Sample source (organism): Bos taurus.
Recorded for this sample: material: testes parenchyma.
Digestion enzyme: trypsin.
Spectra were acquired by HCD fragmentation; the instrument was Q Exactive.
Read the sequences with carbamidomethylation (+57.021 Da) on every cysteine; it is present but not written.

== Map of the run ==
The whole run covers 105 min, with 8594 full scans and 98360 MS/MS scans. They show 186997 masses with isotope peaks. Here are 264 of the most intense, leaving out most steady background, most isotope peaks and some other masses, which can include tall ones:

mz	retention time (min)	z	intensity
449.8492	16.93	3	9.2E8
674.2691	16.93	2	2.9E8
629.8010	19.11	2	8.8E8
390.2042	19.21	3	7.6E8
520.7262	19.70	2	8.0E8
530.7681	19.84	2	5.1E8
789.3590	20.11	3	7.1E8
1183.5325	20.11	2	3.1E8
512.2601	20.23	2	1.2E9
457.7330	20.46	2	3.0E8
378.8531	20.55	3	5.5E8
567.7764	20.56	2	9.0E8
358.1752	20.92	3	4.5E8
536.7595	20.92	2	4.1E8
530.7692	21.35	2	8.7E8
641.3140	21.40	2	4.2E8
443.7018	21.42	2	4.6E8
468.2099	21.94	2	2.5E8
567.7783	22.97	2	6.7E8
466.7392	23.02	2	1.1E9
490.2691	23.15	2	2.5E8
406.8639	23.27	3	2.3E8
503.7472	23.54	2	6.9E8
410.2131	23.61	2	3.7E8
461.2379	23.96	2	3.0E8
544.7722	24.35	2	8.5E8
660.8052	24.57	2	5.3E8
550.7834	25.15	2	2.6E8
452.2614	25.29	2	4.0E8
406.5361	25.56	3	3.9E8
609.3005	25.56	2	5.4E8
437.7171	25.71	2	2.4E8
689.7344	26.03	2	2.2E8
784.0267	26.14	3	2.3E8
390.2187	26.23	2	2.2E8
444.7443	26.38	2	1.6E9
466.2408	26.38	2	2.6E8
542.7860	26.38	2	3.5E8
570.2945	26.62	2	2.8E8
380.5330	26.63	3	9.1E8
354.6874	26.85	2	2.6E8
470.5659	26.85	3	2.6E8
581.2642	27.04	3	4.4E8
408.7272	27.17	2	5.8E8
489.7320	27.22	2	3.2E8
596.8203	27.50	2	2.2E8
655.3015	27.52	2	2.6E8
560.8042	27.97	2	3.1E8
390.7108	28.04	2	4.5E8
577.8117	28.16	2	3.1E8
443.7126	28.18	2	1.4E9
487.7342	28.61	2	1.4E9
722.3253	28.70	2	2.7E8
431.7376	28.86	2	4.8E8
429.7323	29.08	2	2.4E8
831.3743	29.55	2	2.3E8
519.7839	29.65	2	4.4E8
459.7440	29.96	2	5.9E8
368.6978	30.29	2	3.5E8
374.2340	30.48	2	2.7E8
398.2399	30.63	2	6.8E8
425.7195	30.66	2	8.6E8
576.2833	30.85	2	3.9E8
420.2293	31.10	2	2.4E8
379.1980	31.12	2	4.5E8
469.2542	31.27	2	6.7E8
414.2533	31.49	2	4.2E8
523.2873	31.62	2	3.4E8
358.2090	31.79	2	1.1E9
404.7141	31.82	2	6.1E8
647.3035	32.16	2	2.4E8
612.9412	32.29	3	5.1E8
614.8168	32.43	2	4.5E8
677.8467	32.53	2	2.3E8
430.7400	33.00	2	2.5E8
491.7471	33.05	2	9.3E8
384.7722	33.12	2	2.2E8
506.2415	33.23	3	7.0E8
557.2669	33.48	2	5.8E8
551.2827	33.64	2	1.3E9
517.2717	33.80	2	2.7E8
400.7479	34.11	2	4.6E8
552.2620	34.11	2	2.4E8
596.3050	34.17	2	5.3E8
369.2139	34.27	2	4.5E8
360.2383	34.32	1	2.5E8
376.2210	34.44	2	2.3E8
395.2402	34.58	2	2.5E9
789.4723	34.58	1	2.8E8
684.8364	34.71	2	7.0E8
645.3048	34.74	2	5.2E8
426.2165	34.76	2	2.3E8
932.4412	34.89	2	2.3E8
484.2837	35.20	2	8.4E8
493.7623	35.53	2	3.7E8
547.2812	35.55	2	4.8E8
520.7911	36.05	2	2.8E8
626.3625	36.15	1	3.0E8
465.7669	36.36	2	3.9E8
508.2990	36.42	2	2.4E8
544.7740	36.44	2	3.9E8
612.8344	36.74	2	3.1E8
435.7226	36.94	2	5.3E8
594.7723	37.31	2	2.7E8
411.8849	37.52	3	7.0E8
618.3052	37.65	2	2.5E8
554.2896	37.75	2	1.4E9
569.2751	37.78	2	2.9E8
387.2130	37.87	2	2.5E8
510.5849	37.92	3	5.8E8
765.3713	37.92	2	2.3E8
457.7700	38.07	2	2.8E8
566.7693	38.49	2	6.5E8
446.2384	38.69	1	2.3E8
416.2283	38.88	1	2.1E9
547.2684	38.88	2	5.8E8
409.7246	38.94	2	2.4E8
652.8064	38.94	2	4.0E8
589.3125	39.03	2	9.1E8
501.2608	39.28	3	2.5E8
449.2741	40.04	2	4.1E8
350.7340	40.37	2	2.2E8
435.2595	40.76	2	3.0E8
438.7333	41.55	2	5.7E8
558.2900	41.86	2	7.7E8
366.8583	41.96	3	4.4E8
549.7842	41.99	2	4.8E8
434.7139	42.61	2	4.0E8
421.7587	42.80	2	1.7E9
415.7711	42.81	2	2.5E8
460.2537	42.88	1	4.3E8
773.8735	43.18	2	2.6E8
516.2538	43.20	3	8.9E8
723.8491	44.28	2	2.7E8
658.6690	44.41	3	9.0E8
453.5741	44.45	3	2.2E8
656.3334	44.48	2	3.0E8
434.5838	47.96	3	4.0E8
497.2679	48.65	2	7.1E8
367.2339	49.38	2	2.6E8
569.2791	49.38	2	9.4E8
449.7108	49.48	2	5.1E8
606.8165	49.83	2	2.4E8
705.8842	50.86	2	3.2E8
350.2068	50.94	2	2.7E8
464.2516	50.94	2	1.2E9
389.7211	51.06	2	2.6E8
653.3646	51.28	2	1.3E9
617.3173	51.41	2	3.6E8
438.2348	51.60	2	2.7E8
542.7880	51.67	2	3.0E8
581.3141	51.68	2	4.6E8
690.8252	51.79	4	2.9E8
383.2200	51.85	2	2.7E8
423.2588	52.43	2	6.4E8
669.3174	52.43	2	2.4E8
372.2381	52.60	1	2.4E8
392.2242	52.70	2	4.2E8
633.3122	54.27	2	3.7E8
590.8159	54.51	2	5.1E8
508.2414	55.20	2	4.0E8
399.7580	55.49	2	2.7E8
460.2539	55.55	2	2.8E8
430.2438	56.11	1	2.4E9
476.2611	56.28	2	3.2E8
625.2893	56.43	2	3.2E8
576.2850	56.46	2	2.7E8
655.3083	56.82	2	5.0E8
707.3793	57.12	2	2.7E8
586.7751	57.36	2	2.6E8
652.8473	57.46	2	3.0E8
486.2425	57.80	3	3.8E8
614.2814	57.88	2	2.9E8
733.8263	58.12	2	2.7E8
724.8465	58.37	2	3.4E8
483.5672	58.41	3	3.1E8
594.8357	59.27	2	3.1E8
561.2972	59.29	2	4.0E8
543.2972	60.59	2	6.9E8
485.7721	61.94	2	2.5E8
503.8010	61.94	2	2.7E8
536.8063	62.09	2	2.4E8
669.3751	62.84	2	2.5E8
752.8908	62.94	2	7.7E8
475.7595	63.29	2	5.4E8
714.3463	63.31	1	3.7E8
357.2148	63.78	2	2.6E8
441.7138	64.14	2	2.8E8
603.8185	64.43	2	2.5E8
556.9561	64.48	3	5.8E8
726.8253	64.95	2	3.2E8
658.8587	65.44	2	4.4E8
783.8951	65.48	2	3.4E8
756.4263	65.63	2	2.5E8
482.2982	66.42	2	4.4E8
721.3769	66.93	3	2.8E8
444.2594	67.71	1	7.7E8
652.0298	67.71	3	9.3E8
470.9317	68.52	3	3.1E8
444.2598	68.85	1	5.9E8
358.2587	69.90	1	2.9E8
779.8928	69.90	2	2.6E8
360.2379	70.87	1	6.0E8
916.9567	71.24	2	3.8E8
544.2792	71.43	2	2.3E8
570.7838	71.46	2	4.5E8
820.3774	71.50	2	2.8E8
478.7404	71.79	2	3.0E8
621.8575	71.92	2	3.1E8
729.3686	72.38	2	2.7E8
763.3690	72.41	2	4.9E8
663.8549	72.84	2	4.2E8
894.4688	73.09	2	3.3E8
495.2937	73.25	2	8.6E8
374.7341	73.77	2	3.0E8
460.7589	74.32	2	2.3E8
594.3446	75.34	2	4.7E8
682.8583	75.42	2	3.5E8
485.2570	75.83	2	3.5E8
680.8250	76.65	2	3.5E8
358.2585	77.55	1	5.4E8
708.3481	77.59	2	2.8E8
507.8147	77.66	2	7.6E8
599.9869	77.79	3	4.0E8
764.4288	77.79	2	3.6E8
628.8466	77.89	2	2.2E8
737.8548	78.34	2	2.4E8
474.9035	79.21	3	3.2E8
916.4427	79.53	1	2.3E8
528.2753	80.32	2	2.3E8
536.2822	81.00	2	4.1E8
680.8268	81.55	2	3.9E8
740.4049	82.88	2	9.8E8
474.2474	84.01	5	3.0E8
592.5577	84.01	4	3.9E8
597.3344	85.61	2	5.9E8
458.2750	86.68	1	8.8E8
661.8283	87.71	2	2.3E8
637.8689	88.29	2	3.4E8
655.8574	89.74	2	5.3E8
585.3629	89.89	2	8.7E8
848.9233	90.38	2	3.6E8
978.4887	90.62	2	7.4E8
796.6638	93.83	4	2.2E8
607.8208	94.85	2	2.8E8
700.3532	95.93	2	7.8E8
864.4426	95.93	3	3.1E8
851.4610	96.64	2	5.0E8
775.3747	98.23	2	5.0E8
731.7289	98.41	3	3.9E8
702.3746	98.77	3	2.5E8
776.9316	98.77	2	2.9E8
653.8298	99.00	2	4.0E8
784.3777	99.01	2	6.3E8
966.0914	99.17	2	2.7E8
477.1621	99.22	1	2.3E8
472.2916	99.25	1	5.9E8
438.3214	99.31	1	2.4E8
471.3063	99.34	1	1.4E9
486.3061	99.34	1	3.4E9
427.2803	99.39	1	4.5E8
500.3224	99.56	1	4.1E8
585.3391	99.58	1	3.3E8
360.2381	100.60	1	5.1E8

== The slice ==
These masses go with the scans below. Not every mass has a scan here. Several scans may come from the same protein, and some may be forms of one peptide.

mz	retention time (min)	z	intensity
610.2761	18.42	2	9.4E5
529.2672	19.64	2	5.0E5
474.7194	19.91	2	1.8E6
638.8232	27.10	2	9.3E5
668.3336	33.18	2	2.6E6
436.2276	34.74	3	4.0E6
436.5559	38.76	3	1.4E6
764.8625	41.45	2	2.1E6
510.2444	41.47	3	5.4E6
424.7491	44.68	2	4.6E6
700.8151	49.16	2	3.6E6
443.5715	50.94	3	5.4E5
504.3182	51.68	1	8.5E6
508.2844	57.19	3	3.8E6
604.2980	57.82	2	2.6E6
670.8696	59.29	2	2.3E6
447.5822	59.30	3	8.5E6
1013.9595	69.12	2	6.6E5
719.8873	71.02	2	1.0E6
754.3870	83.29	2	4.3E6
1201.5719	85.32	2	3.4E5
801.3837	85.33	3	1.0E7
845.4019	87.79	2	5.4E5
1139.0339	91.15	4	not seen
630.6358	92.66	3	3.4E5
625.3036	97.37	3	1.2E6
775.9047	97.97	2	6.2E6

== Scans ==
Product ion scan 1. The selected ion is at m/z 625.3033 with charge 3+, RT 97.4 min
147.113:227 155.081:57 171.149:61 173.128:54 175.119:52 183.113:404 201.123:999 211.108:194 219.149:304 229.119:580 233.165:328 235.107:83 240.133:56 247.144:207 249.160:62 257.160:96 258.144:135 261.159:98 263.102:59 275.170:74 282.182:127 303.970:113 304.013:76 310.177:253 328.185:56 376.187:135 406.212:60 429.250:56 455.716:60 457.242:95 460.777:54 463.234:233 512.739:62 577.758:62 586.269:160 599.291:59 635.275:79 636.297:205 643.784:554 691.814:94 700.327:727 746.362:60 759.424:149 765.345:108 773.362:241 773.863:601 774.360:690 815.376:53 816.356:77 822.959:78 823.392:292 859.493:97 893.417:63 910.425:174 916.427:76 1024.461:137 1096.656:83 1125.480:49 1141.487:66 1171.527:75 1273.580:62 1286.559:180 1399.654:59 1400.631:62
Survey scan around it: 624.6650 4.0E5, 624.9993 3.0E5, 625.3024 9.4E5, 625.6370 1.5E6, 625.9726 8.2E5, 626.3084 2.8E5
First choice: EVVFLDFNHFYGMQK - high
Protein: Phosphatidylinositol specific phospholipase C X domain containing 3 (PLCXD3, A0AAA9TQL7)
Peak assignments: y1 (147.113) | y2 (275.170) | y3 (406.212) | y4 (463.234) | y6 (773.362) | y7 (910.425) | y7^2 (455.716) | y8 (1024.461) | y8^2 (512.739) | y9 (1171.527) | y9^2 (586.269) | y10 (1286.559) | y10^2 (643.784) | y11 (1399.654) | y11^2 (700.327) | y12^2 (773.863) | y13^2 (823.392) | b2 (229.119) | b3 (328.185) | y2-18 (257.160) | y2-17 (258.144) | y9-17^2 (577.758) | y10-17^2 (635.275) | y11-17^2 (691.814) | y12-17^2 (765.345) | b2-18 (211.108) | b3-18 (310.177) | b4-18 (457.242) | a2 (201.123) | VF-28 internal (219.149) | FL-28 internal (233.165) | DF-28 internal (235.107) | VF internal (247.144) | FL internal (261.159) | DF internal (263.102) | FLD internal (376.187) | y12^2+i (774.360)

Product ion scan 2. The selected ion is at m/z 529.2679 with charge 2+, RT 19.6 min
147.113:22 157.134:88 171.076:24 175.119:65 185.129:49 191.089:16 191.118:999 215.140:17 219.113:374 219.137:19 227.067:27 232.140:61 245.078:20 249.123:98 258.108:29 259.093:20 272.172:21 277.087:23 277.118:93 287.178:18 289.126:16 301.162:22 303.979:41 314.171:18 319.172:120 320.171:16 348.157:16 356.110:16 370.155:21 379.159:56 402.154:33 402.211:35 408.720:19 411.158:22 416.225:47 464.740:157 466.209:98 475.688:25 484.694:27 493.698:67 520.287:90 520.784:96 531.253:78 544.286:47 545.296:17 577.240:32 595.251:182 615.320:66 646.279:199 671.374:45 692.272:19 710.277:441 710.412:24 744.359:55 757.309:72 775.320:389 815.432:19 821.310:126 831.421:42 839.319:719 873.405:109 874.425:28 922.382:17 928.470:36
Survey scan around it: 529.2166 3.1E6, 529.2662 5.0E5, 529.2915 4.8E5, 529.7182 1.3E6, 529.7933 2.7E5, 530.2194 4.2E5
First choice: ALEEAQGSPR - fairly high
Protein: Kinase (ITPKB, A0AAA9SKL1)
Peak assignments: y1 (175.119) | y2 (272.172) | y4 (416.225) | y5 (544.286) | y6 (615.320) | y7 (744.359) | y8 (873.405) | b2 (185.129) | b3 (314.171) | a2 (157.134)
Probable co-eluting peptide: AFEDEM(+15.99)SGR/2 at m/z 529.22, with b2 (219.113) | y2 (232.140) | y3 (319.172) | b3 (348.157) | y4 (466.209) | y5 (595.251) | y6 (710.277) | y7 (839.319)

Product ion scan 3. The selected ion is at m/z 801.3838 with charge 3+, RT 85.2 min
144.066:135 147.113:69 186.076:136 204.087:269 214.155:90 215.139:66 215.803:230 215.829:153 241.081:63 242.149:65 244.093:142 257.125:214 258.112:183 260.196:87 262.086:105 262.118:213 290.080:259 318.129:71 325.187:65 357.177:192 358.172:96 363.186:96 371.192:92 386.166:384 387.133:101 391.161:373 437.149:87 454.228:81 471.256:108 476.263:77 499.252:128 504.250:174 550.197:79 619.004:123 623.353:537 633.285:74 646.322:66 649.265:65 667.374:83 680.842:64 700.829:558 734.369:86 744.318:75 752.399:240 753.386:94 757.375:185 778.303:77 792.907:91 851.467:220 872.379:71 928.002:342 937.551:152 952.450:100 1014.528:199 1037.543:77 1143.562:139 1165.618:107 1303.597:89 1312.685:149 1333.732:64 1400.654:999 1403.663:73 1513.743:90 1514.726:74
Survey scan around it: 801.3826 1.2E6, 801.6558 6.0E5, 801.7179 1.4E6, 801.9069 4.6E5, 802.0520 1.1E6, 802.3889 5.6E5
First choice: GAQEIFNELPCEYVEPHELK - high
Protein: Alpha-aminoadipic semialdehyde synthase, mitochondrial (AASS, A8E657)
Peak assignments: y1 (147.113) | y2 (260.196) | y5 (623.353) | y6 (752.399) | y7 (851.467) | y8 (1014.528) | y9 (1143.562) | y10 (1303.597) | y11 (1400.654) | y11^2 (700.829) | y12 (1513.743) | y12^2 (757.375) | y15^2 (952.450) | b3 (257.125) | b4 (386.166) | b5 (499.252) | b6 (646.322) | b8-17 (872.379) | a4 (358.172) | a5 (471.256) | NE internal (244.093) | FN internal (262.118) | NEL internal (357.177) | QEI internal (371.192) | PCE internal (387.133) | FNE internal (391.161) | NELP internal (454.228) | EIFN internal (504.250) | PCEY internal (550.197) | PCEYV internal (649.265)
Probable co-eluting peptide: CEFQDAYVLLSEK/2 at m/z 801.38, with b2 (290.080) | y3 (363.186) | b3 (437.149) | y10 (1165.618) | y11 (1312.685)

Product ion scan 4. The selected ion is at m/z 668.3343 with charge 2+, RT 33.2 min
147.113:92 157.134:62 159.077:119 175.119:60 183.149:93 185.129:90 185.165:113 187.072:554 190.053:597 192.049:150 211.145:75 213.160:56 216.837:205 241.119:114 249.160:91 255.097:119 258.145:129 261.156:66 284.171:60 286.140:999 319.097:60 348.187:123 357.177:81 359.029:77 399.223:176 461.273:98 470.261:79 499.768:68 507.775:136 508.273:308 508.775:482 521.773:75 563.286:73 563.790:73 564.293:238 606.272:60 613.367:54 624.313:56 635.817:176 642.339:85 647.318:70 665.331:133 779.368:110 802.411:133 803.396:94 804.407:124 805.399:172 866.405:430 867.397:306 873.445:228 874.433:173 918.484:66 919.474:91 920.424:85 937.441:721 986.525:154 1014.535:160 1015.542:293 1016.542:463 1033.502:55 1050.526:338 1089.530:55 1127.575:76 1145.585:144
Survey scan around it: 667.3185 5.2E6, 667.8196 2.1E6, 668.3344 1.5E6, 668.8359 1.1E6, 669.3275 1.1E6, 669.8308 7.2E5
First choice: DAVIASNGM(+15.99)LSNK - high
Protein: Alpha-aminoadipic semialdehyde synthase, mitochondrial (AASS, A8E657)
Peak assignments: y1 (147.113) | y2 (261.156) | y3 (348.187) | y4 (461.273) | y6 (665.331) | y7 (779.368) | y8 (866.405) | y9 (937.441) | y10 (1050.526) | b2 (187.072) | b3 (286.140) | b4 (399.223) | b5 (470.261) | y6-18 (647.318) | y8-64 (802.411) | y9-64 (873.445) | y9-17 (920.424) | y10-64 (986.525) | y10-17 (1033.502) | a2 (159.077) | a3 (258.145)

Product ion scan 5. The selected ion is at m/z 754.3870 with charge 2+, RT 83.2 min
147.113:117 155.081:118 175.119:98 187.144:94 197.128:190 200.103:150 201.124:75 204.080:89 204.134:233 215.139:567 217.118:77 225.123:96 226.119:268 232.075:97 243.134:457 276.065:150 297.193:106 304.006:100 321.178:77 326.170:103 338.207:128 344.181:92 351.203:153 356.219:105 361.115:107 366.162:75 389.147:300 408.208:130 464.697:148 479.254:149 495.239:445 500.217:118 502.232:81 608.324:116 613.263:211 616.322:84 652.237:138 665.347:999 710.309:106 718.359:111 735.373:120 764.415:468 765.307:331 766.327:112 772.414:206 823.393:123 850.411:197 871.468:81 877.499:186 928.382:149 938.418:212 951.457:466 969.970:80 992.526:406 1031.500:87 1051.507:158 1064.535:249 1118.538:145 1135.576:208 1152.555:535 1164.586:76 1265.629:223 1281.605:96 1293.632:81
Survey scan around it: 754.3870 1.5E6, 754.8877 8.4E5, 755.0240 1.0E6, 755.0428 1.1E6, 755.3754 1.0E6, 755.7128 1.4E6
First choice: ELLCDLVGISSSSK - high
Protein: Alpha-aminoadipic semialdehyde synthase, mitochondrial (AASS, A8E657)
Peak assignments: y1 (147.113) | y3 (321.178) | y4 (408.208) | y5 (495.239) | y6 (608.324) | y7 (665.347) | y8 (764.415) | y9 (877.499) | y10 (992.526) | y11 (1152.555) | y12 (1265.629) | b2 (243.134) | b3 (356.219) | y2-17 (217.118) | b2-18 (225.123) | b3-18 (338.207) | b5-18 (613.263) | a2 (215.139) | IS internal (201.124) | CD internal (276.065) | LCD internal (389.147) | LLCD internal (502.232)
Probable co-eluting peptide: GPAVGIDLGTTYSCVGVFQHGK/3 at m/z 755.04, with b2 (155.081) | y2 (204.134) | b3 (226.119) | y5 (616.322) | y7 (772.414) | y10 (1118.538) | y11 (1281.605)

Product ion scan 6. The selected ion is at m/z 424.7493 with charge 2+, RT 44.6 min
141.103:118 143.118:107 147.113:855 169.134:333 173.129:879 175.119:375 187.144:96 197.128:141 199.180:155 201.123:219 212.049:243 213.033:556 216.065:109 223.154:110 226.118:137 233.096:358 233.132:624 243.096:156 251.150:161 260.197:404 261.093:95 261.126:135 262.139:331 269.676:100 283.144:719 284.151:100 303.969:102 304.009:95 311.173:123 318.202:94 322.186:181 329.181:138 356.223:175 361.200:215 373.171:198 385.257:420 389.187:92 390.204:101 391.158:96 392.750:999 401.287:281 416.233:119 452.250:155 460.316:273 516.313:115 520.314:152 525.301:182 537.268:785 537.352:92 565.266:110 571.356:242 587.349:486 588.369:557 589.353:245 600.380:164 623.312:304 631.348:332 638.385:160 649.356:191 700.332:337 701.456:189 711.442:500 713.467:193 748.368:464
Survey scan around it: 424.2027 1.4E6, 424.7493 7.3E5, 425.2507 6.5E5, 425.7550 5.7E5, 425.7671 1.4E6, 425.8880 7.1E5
First choice: M(+15.99)LQSLIK - high
Protein: ATP synthase F(0) complex subunit j, mitochondrial (ATP5MJ, P14790)
Peak assignments: y1 (147.113) | y2 (260.197) | y4 (460.316) | y5 (588.369) | y6 (701.456) | b2 (261.126) | b3 (389.187) | y5-17 (571.356) | b2-64 (197.128) | b5-64 (525.301) | b6-64 (638.385) | a2 (233.132) | precursor-64^2 (392.750) | precursor-17^2 (416.233) | LQS-18 internal (311.173) | LQS internal (329.181)

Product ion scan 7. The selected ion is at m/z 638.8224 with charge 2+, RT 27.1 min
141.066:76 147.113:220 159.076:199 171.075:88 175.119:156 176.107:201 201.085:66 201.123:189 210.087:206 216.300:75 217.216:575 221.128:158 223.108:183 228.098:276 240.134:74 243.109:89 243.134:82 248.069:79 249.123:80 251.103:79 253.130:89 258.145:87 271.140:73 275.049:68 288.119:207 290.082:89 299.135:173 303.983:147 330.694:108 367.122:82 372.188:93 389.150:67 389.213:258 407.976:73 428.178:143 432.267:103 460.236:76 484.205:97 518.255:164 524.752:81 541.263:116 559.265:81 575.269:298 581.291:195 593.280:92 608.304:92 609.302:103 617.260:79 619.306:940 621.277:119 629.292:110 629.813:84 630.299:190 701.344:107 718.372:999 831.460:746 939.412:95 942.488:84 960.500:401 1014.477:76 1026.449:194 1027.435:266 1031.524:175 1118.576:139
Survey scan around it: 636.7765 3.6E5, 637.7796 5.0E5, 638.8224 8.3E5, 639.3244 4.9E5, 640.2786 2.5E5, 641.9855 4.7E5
First choice: GTSAELVTENQK - high
Protein: Cell cycle progression 1 (CCPG1, A0ABI0NTR9)
Peak assignments: y1 (147.113) | y3 (389.213) | y4 (518.255) | y5 (619.306) | y6 (718.372) | y7 (831.460) | y8 (960.500) | y9 (1031.524) | y10 (1118.576) | b2 (159.076) | b6 (559.265) | y2-17 (258.145) | y3-17 (372.188) | y6-17 (701.344) | y8-18 (942.488) | b2-18 (141.066) | b3-18 (228.098) | b4-18 (299.135) | b5-18 (428.178) | b6-18 (541.263) | precursor-18^2 (629.813) | AE internal (201.085) | VT internal (201.123) | NQ internal (243.109) | EL internal (243.134) | SAE internal (288.119)

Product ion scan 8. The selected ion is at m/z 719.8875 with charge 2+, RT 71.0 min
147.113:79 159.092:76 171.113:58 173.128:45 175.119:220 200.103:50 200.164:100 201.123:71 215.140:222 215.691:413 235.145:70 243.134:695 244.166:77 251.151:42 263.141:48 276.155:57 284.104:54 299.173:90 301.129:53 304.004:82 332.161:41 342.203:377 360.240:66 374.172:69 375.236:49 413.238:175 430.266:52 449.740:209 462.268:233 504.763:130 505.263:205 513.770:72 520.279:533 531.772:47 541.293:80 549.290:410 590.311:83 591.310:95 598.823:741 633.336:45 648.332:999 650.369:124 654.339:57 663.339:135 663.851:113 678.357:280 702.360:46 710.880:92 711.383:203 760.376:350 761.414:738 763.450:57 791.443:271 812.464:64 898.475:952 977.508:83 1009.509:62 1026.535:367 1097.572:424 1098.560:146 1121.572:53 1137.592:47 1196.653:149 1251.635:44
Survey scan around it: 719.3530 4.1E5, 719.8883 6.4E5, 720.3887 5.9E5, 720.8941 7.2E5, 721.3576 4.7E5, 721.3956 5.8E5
First choice: LEVAQHLGESTVR - high
Protein: ATP synthase F(1) complex catalytic subunit beta, mitochondrial (ATP5F1B, P00829)
Peak assignments: y1 (175.119) | y3 (375.236) | y4 (462.268) | y5 (591.310) | y6 (648.332) | y7 (761.414) | y8 (898.475) | y8^2 (449.740) | y9 (1026.535) | y9^2 (513.770) | y10 (1097.572) | y10^2 (549.290) | y11^2 (598.823) | y12^2 (663.339) | b2 (243.134) | b3 (342.203) | b4 (413.238) | b5 (541.293) | b6 (678.357) | b7 (791.443) | b9 (977.508) | y9-17 (1009.509) | y9-18^2 (504.763) | y9-17^2 (505.263) | y11-17^2 (590.311) | y12-18^2 (654.339) | a2 (215.140) | a7 (763.450) | precursor-18^2 (710.880) | VA internal (171.113) | TV-28 internal (173.128) | AQ internal (200.103) | TV internal (201.123) | HL internal (251.151) | VAQ internal (299.173)

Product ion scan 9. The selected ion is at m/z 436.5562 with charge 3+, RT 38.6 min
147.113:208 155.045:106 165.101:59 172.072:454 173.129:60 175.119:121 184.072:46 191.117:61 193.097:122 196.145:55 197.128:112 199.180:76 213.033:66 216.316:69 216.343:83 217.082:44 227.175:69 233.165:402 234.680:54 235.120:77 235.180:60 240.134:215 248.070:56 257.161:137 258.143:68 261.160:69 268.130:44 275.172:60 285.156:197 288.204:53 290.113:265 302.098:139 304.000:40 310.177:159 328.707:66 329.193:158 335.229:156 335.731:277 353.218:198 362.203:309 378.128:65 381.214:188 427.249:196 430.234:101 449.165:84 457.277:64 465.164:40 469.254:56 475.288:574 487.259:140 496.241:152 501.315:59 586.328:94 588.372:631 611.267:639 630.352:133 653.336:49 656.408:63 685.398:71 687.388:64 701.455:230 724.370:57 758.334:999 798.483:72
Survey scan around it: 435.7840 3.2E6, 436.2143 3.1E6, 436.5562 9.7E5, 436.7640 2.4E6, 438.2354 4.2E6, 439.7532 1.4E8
First choice: N(+0.98)CPHIVVGTPGR - fairly high
Protein: Spliceosome RNA helicase DDX39B (DDX39B, Q3T147)
Peak assignments: y1 (175.119) | y3 (329.193) | y3^2 (165.101) | y4 (430.234) | y5 (487.259) | y6 (586.328) | y7 (685.398) | y8 (798.483) | y5-18 (469.254) | y6-17^2 (285.156) | a2 (248.070)

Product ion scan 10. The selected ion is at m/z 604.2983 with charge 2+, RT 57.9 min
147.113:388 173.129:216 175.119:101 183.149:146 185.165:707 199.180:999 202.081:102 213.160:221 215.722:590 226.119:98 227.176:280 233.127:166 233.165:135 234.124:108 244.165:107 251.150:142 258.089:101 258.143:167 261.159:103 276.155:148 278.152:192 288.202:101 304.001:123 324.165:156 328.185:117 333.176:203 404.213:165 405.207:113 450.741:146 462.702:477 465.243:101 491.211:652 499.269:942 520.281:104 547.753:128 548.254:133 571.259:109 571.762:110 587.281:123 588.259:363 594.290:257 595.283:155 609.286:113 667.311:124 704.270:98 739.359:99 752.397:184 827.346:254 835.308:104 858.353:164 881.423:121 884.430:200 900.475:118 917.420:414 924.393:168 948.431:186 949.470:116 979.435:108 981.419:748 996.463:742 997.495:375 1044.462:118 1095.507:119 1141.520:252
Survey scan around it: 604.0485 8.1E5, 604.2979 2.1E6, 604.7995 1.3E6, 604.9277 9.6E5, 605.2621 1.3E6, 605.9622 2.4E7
First choice: LLGPCM(+15.99)EIMK - high
Protein: cAMP-dependent protein kinase type II-beta regulatory subunit (PRKAR2B, P31322)
Peak assignments: y1 (147.113) | y2 (278.152) | y4 (520.281) | y5 (667.311) | y6 (827.346) | y7 (924.393) | y7^2 (462.702) | y8 (981.419) | y8^2 (491.211) | y9^2 (547.753) | b2 (227.176) | y8-64 (917.420) | a2 (199.180) | precursor-18^2 (595.283) | y9^2+i (548.254)
Probable co-eluting peptide: LVDEFSLNSGK/2 at m/z 604.81, with b2 (213.160) | b3 (328.185) | y4 (405.207) | y7 (752.397) | y9 (996.463)

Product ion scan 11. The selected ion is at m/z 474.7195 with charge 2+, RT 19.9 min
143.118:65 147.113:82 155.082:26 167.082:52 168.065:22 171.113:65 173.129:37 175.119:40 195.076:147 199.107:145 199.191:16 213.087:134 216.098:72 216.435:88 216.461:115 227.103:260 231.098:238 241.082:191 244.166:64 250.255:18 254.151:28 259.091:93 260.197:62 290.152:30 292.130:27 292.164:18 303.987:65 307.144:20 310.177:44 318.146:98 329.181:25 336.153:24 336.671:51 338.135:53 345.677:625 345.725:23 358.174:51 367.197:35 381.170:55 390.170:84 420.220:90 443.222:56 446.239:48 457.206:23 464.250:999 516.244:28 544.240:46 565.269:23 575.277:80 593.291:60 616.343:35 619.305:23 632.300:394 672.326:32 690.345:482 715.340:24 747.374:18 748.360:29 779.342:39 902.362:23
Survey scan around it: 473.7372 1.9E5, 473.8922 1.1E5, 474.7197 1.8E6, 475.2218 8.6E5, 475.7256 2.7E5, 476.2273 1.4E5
First choice: EEPEPGYK - high
Protein: Glutamine--tRNA ligase (QARS1, Q3MHH4)
Peak assignments: y1 (147.113) | y2 (310.177) | y3 (367.197) | y4 (464.250) | y5 (593.291) | y6 (690.345) | y6^2 (345.677) | b2 (259.091) | y2-18 (292.164) | y4-18 (446.239) | y5-18 (575.277) | y6-18^2 (336.671) | b2-18 (241.082) | b3-18 (338.135) | a2 (231.098) | PG internal (155.082) | EP-28 internal (199.107) | EP internal (227.103) | PGY internal (318.146) | PEPGY internal (544.240)

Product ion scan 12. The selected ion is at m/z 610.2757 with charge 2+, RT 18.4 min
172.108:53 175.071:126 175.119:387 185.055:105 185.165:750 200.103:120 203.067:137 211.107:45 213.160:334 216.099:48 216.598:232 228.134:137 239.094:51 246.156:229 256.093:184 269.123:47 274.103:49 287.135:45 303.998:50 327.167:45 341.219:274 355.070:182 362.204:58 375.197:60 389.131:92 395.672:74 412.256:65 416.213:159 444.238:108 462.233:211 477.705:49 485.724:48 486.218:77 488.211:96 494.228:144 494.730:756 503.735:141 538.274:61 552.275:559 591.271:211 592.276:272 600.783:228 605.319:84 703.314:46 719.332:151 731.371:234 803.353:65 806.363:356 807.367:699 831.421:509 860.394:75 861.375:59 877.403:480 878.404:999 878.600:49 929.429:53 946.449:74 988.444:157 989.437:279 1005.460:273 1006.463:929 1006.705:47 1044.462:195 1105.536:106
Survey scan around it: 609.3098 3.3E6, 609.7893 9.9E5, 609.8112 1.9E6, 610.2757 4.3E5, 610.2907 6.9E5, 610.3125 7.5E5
First choice: DSADPEGSVSQK - medium
Protein: Transmembrane protein 123 (TMEM123, A0A3Q1M582), if the peptide is right
Peak assignments: y3 (362.204) | y6 (605.319) | y8 (831.421) | y8^2 (416.213) | y9 (946.449) | b2 (203.067) | b3 (274.103) | b4 (389.131) | y9-17 (929.429) | b2-18 (185.055) | b3-18 (256.093) | a2 (175.071)

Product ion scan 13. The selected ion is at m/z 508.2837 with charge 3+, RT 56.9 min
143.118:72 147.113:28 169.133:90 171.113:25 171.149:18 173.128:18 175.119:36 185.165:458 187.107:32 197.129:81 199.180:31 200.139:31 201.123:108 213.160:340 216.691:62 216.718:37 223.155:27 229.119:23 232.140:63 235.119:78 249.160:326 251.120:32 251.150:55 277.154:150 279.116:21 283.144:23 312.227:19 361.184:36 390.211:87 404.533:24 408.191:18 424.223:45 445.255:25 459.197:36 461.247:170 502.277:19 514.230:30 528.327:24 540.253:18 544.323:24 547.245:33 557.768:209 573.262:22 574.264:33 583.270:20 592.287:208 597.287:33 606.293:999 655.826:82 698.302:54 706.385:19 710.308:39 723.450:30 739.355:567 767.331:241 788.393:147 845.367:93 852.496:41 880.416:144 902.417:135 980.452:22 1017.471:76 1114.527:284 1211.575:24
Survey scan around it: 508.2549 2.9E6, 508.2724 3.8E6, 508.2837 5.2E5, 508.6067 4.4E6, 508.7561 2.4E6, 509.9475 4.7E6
First choice: HTGYVIELQHVVK - fairly high
Protein: Glutamine--tRNA ligase (QARS1, Q3MHH4)
Peak assignments: y1 (147.113) | y3^2 (173.128) | y6 (723.450) | y7 (852.496) | b4 (459.197) | b5-18 (540.253) | precursor-18^3 (502.277)
Probable co-eluting peptide: IVVPPHLGYGEEGR/3 at m/z 508.27, with y1 (175.119) | b2 (213.160) | y2 (232.140) | b3 (312.227) | y3 (361.184) | y5 (547.245) | y6 (710.308) | y7 (767.331) | y8 (880.416) | y9 (1017.471) | y10 (1114.527) | y11 (1211.575)

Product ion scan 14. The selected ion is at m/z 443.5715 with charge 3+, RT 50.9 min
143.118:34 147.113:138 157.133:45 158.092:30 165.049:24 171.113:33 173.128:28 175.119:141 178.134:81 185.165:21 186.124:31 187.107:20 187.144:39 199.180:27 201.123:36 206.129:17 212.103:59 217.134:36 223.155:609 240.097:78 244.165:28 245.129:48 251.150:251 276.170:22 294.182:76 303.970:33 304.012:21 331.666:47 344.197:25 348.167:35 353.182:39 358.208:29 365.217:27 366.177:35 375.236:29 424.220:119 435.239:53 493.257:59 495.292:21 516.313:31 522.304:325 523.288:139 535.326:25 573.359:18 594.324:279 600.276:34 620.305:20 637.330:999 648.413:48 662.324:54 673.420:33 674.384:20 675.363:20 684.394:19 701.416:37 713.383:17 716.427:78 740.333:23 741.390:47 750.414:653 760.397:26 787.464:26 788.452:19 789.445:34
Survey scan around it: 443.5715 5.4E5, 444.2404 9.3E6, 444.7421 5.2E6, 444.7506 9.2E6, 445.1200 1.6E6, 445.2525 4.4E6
First choice: unassigned

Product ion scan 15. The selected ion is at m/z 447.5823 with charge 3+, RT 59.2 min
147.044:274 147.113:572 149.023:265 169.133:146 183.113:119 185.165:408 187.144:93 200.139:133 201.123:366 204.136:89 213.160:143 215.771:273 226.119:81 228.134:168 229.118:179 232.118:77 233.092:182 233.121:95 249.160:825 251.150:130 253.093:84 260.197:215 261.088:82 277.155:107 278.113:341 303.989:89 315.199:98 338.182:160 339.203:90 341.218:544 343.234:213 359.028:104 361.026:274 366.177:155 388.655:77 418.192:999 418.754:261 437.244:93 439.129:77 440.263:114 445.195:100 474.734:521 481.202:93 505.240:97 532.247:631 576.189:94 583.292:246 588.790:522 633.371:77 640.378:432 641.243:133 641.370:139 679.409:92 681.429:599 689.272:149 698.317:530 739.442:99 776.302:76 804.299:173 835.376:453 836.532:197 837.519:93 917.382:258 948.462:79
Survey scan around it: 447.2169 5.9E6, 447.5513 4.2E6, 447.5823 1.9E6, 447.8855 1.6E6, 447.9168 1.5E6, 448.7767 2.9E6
First choice: YNINPVSLHVGK - fairly high
Protein: Alpha-aminoadipic semialdehyde synthase, mitochondrial (AASS, A8E657)
Peak assignments: y1 (147.113) | y2 (204.136) | y4 (440.263) | y6 (640.378) | y7 (739.442) | y8^2 (418.754) | b2 (278.113) | b4 (505.240) | b2-17 (261.088)
Probable co-eluting peptide: YLDLHDCYLK/3 at m/z 447.22, with y2 (260.197) | b2 (277.155) | y4 (583.292) | y5 (698.317) | y6 (835.376) | b7 (917.382) | y7 (948.462)

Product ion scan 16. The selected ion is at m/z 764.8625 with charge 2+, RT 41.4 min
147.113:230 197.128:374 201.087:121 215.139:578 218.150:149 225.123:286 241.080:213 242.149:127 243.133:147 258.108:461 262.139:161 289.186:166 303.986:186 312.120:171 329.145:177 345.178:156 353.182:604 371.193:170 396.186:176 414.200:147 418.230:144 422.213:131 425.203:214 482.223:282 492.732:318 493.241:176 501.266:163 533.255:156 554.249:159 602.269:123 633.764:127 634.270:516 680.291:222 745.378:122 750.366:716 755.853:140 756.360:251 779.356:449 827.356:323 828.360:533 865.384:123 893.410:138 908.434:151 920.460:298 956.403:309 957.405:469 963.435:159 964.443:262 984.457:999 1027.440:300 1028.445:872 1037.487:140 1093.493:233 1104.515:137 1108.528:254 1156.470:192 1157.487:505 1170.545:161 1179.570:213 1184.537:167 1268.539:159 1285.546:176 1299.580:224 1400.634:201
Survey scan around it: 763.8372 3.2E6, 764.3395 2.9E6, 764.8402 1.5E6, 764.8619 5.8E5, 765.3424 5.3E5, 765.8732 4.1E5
First choice: KTDGVYDPVEYDK - high
Protein: Alpha-aminoadipic semialdehyde synthase, mitochondrial (AASS, A8E657)
Peak assignments: y1 (147.113) | y2 (262.139) | y3 (425.203) | y4 (554.249) | y6 (750.366) | y7 (865.384) | y8 (1028.445) | y10 (1184.537) | y11 (1299.580) | y12 (1400.634) | b3 (345.178) | b5 (501.266) | b7 (779.356) | b10 (1104.515) | precursor-18^2 (755.853) | precursor-17^2 (756.360)
Probable co-eluting peptide: EIQEAEFM(+15.99)DEAAK/2 at m/z 763.84, with y2 (218.150) | b2 (243.133) | y3 (289.186) | b3 (371.193) | y4 (418.230) | y5 (533.255) | y6 (680.291) | y7 (827.356) | y8 (956.403) | y9 (1027.440)

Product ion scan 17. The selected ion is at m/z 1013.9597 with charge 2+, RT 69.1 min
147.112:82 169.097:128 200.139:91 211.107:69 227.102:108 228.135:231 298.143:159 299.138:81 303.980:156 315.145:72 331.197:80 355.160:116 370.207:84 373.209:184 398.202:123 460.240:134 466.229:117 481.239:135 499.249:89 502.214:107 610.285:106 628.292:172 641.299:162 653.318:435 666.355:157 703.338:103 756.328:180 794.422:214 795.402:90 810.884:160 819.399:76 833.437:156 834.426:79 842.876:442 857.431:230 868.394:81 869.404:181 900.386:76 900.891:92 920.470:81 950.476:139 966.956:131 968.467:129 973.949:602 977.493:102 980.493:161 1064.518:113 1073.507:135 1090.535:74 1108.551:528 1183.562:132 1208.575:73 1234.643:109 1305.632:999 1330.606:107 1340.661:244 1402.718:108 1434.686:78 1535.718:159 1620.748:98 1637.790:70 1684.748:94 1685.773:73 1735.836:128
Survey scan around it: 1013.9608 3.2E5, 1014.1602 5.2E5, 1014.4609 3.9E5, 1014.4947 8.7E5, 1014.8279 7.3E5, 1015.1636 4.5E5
First choice: NLDPEQM(+15.99)SQVLDAM(+15.99)FEK - high
Protein: cAMP-dependent protein kinase type II-beta regulatory subunit (PRKAR2B, P31322)
Peak assignments: y1 (147.112) | y5 (641.299) | y6 (756.328) | y7 (869.404) | y8 (968.467) | y10 (1183.562) | y11 (1330.606) | y14 (1684.748) | y14^2 (842.876) | y15^2 (900.386) | b2 (228.135) | y8-18 (950.476) | y14-64 (1620.748) | y14-64^2 (810.884) | y15-64^2 (868.394) | b2-17 (211.107) | a2 (200.139) | PEQ internal (355.160) | y15^2+i (900.891)

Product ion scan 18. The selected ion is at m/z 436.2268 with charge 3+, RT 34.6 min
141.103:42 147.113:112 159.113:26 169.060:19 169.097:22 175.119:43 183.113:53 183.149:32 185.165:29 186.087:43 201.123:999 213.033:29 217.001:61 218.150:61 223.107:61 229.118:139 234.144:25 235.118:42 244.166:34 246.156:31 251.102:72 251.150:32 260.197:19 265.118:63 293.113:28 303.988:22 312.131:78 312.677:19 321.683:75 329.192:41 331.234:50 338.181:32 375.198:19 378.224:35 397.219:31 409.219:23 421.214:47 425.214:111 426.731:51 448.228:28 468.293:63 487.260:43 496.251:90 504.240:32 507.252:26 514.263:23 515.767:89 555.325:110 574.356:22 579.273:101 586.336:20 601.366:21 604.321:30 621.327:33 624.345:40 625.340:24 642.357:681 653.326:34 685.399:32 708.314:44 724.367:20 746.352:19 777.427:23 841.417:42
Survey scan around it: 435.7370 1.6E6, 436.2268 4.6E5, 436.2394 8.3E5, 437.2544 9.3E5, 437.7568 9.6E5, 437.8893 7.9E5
Against scan 9, this peptide measures about 0.99 Da lighter. Recurring here: that scan's y1, y3, y5, y6 and y7.
First choice: NCPHIVVGTPGR - fairly high
Protein: Spliceosome RNA helicase DDX39B (DDX39B, Q3T147)
Peak assignments: y1 (175.119) | y3 (329.192) | y5 (487.260) | y6 (586.336) | y7 (685.399)

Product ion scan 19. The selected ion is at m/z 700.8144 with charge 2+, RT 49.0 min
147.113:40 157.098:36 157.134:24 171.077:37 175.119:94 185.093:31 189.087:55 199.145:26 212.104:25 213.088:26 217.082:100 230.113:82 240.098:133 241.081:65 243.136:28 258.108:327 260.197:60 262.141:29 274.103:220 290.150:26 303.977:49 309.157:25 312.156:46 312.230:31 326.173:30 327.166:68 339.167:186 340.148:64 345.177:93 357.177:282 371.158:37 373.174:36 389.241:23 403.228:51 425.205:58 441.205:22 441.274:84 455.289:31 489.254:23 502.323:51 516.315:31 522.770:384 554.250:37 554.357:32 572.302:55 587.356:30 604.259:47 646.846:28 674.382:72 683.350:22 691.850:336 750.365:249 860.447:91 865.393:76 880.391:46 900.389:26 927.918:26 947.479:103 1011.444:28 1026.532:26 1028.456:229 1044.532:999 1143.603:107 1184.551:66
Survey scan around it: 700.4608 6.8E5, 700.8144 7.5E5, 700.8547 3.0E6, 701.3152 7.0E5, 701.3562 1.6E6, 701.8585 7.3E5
Compared with scan 16, this peptide measures about 128.10 Da lighter. Recurring here: scan 16's y1, y2, y3, y4, y6, y7, y8 and y10. Moved by the same mass: scan 16's b3 to 217.082 (b2 here), b5 to 373.174 (b4 here).
First choice: TDGVYDPVEYDK - high
Protein: Alpha-aminoadipic semialdehyde synthase, mitochondrial (AASS, A8E657)
Peak assignments: y1 (147.113) | y2 (262.141) | y3 (425.205) | y4 (554.250) | y6 (750.365) | y7 (865.393) | y8 (1028.456) | y10 (1184.551) | b2 (217.082) | b3 (274.103) | b4 (373.174) | y8-17 (1011.444) | a2 (189.087) | a4 (345.177) | DPV internal (312.156) | PVE internal (326.173) | PVEYD internal (604.259)

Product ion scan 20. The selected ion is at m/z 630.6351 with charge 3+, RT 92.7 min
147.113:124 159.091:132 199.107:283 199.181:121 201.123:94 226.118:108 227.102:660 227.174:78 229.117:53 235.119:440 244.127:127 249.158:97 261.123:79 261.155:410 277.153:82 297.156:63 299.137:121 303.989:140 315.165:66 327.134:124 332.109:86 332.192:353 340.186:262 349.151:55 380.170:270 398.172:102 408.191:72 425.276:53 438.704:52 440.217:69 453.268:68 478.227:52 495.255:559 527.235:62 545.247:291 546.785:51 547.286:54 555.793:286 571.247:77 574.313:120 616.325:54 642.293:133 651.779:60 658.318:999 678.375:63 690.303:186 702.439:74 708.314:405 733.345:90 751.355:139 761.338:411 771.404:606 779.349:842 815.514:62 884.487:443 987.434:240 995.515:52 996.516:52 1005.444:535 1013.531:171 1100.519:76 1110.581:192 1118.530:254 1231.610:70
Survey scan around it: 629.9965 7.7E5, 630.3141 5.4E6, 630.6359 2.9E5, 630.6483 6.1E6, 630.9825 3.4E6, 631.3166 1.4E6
Against scan 1, the neutral mass is about 16.00 Da heavier. The peaks in common include that scan's b2 and y1. Moved by the same mass, divided by the ion's charge: scan 1's y10^2 to 651.779, y11^2 to 708.314.
First choice: EVVFLDFNHFYGM(+15.99)QK - medium or EVVFLDFNFHYGM(+15.99)QK - very low
Protein: Phosphatidylinositol specific phospholipase C X domain containing 3 (PLCXD3, A0AAA9TQL7), if the peptide is right
Peak assignments (top candidate): y1 (147.113) | y5 (642.293) | y10^2 (651.779) | y11^2 (708.314) | b2 (229.117) | a2 (201.123)
Probable co-eluting peptide: HPYFYAPELLYYANK/3 at m/z 630.31, with b2 (235.119) | y2 (261.155) | y3 (332.192) | y4 (495.255) | b4 (545.247) | y5 (658.318) | y6 (771.404) | b6 (779.349) | y7 (884.487) | b8 (1005.444) | y8 (1013.531) | y9 (1110.581) | b9 (1118.530) | b10 (1231.610)

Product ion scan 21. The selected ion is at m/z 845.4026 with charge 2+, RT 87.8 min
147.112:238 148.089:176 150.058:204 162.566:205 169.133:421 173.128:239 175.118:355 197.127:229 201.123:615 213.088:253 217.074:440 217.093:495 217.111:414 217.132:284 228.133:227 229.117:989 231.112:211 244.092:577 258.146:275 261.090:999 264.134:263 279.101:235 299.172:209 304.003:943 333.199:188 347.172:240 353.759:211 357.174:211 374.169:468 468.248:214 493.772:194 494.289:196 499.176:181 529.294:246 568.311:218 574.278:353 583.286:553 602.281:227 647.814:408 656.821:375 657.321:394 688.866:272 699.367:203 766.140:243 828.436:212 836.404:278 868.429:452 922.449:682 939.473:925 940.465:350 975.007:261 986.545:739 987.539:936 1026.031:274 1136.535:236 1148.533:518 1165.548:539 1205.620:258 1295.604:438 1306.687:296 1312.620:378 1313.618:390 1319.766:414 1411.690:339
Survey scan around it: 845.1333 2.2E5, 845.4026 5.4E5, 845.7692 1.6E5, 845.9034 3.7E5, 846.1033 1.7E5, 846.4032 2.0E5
First choice: QFAAIHAEAPEFVEM - high
Protein: ATP synthase F(1) complex catalytic subunit beta, mitochondrial (ATP5F1B, P00829)
Peak assignments: y1 (150.058) | y2 (279.101) | b3 (347.172) | b8 (868.429) | b9 (939.473) | b11 (1165.548) | b11^2 (583.286) | b12 (1312.620) | b12^2 (656.821) | b13 (1411.690) | y2-18 (261.090) | b9-17 (922.449) | b11-17 (1148.533) | b11-18^2 (574.278) | b12-17 (1295.604) | b12-18^2 (647.814) | precursor-18^2 (836.404) | PEF internal (374.169) | PEFVE internal (602.281) | b12^2+i (657.321) | b12+i (1313.618)

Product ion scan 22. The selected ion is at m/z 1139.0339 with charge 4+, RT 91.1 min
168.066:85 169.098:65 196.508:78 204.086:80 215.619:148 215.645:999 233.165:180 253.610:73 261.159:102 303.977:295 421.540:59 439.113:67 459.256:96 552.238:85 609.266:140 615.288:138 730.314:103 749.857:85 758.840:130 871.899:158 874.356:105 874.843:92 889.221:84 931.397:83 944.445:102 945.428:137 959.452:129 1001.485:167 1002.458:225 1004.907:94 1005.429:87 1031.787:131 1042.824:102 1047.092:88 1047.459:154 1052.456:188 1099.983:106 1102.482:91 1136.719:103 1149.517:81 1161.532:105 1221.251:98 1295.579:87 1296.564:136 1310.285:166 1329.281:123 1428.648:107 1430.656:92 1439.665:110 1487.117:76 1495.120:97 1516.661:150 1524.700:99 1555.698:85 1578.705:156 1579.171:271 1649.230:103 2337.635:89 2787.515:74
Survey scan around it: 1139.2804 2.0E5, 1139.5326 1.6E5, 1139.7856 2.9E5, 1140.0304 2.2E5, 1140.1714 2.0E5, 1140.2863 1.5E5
First choice: unidentified

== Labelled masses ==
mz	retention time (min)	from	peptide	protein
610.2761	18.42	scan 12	DSADPEGSVSQK (uncertain)	TMEM123, if the peptide is right
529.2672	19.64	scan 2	ALEEAQGSPR	ITPKB
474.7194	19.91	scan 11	EEPEPGYK	QARS1
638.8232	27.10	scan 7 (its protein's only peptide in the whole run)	GTSAELVTENQK	CCPG1 (rests on one peptide)
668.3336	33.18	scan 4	DAVIASNGM(+15.99)LSNK	AASS
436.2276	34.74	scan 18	NCPHIVVGTPGR	DDX39B
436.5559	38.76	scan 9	N(+0.98)CPHIVVGTPGR	DDX39B
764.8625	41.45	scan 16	KTDGVYDPVEYDK	AASS
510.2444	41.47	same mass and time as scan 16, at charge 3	KTDGVYDPVEYDK	AASS
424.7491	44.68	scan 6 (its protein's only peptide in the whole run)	M(+15.99)LQSLIK	ATP5MJ (rests on one peptide)
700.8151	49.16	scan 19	TDGVYDPVEYDK	AASS
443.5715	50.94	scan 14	unknown	-
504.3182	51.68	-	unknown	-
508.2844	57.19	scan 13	HTGYVIELQHVVK	QARS1
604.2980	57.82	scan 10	LLGPCM(+15.99)EIMK	PRKAR2B
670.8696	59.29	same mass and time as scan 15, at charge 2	YNINPVSLHVGK	AASS
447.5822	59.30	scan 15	YNINPVSLHVGK	AASS
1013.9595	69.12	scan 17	NLDPEQM(+15.99)SQVLDAM(+15.99)FEK	PRKAR2B
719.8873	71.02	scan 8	LEVAQHLGESTVR	ATP5F1B
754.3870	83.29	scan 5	ELLCDLVGISSSSK	AASS
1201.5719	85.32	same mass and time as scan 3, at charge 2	GAQEIFNELPCEYVEPHELK	AASS
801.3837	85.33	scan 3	GAQEIFNELPCEYVEPHELK	AASS
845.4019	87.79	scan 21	QFAAIHAEAPEFVEM	ATP5F1B
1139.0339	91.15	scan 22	unknown	-
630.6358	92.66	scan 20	EVVFLDFNHFYGM(+15.99)QK (uncertain)	PLCXD3, if the peptide is right
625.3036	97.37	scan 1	EVVFLDFNHFYGMQK	PLCXD3
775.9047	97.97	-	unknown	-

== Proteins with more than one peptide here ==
- Scans 3, 4, 5, 15, 16 and 19: 6 peptides of Alpha-aminoadipic semialdehyde synthase, mitochondrial (AASS, A8E657). These scans cover residues 230-249, 274-286, 446-458, 524-535 and 762-775 of its 926 residues.
- Scans 8 and 21: 2 peptides of ATP synthase F(1) complex catalytic subunit beta, mitochondrial (ATP5F1B, P00829). These scans cover residues 97-109 and 162-176 of its 528 residues.
- Scans 10 and 17: 2 peptides of cAMP-dependent protein kinase type II-beta regulatory subunit (PRKAR2B, P31322). These scans cover residues 157-173 and 384-393 of its 418 residues.
- Scans 11 and 13: 2 peptides of Glutamine--tRNA ligase (QARS1, Q3MHH4). These scans cover residues 621-628 and 640-652 of its 775 residues.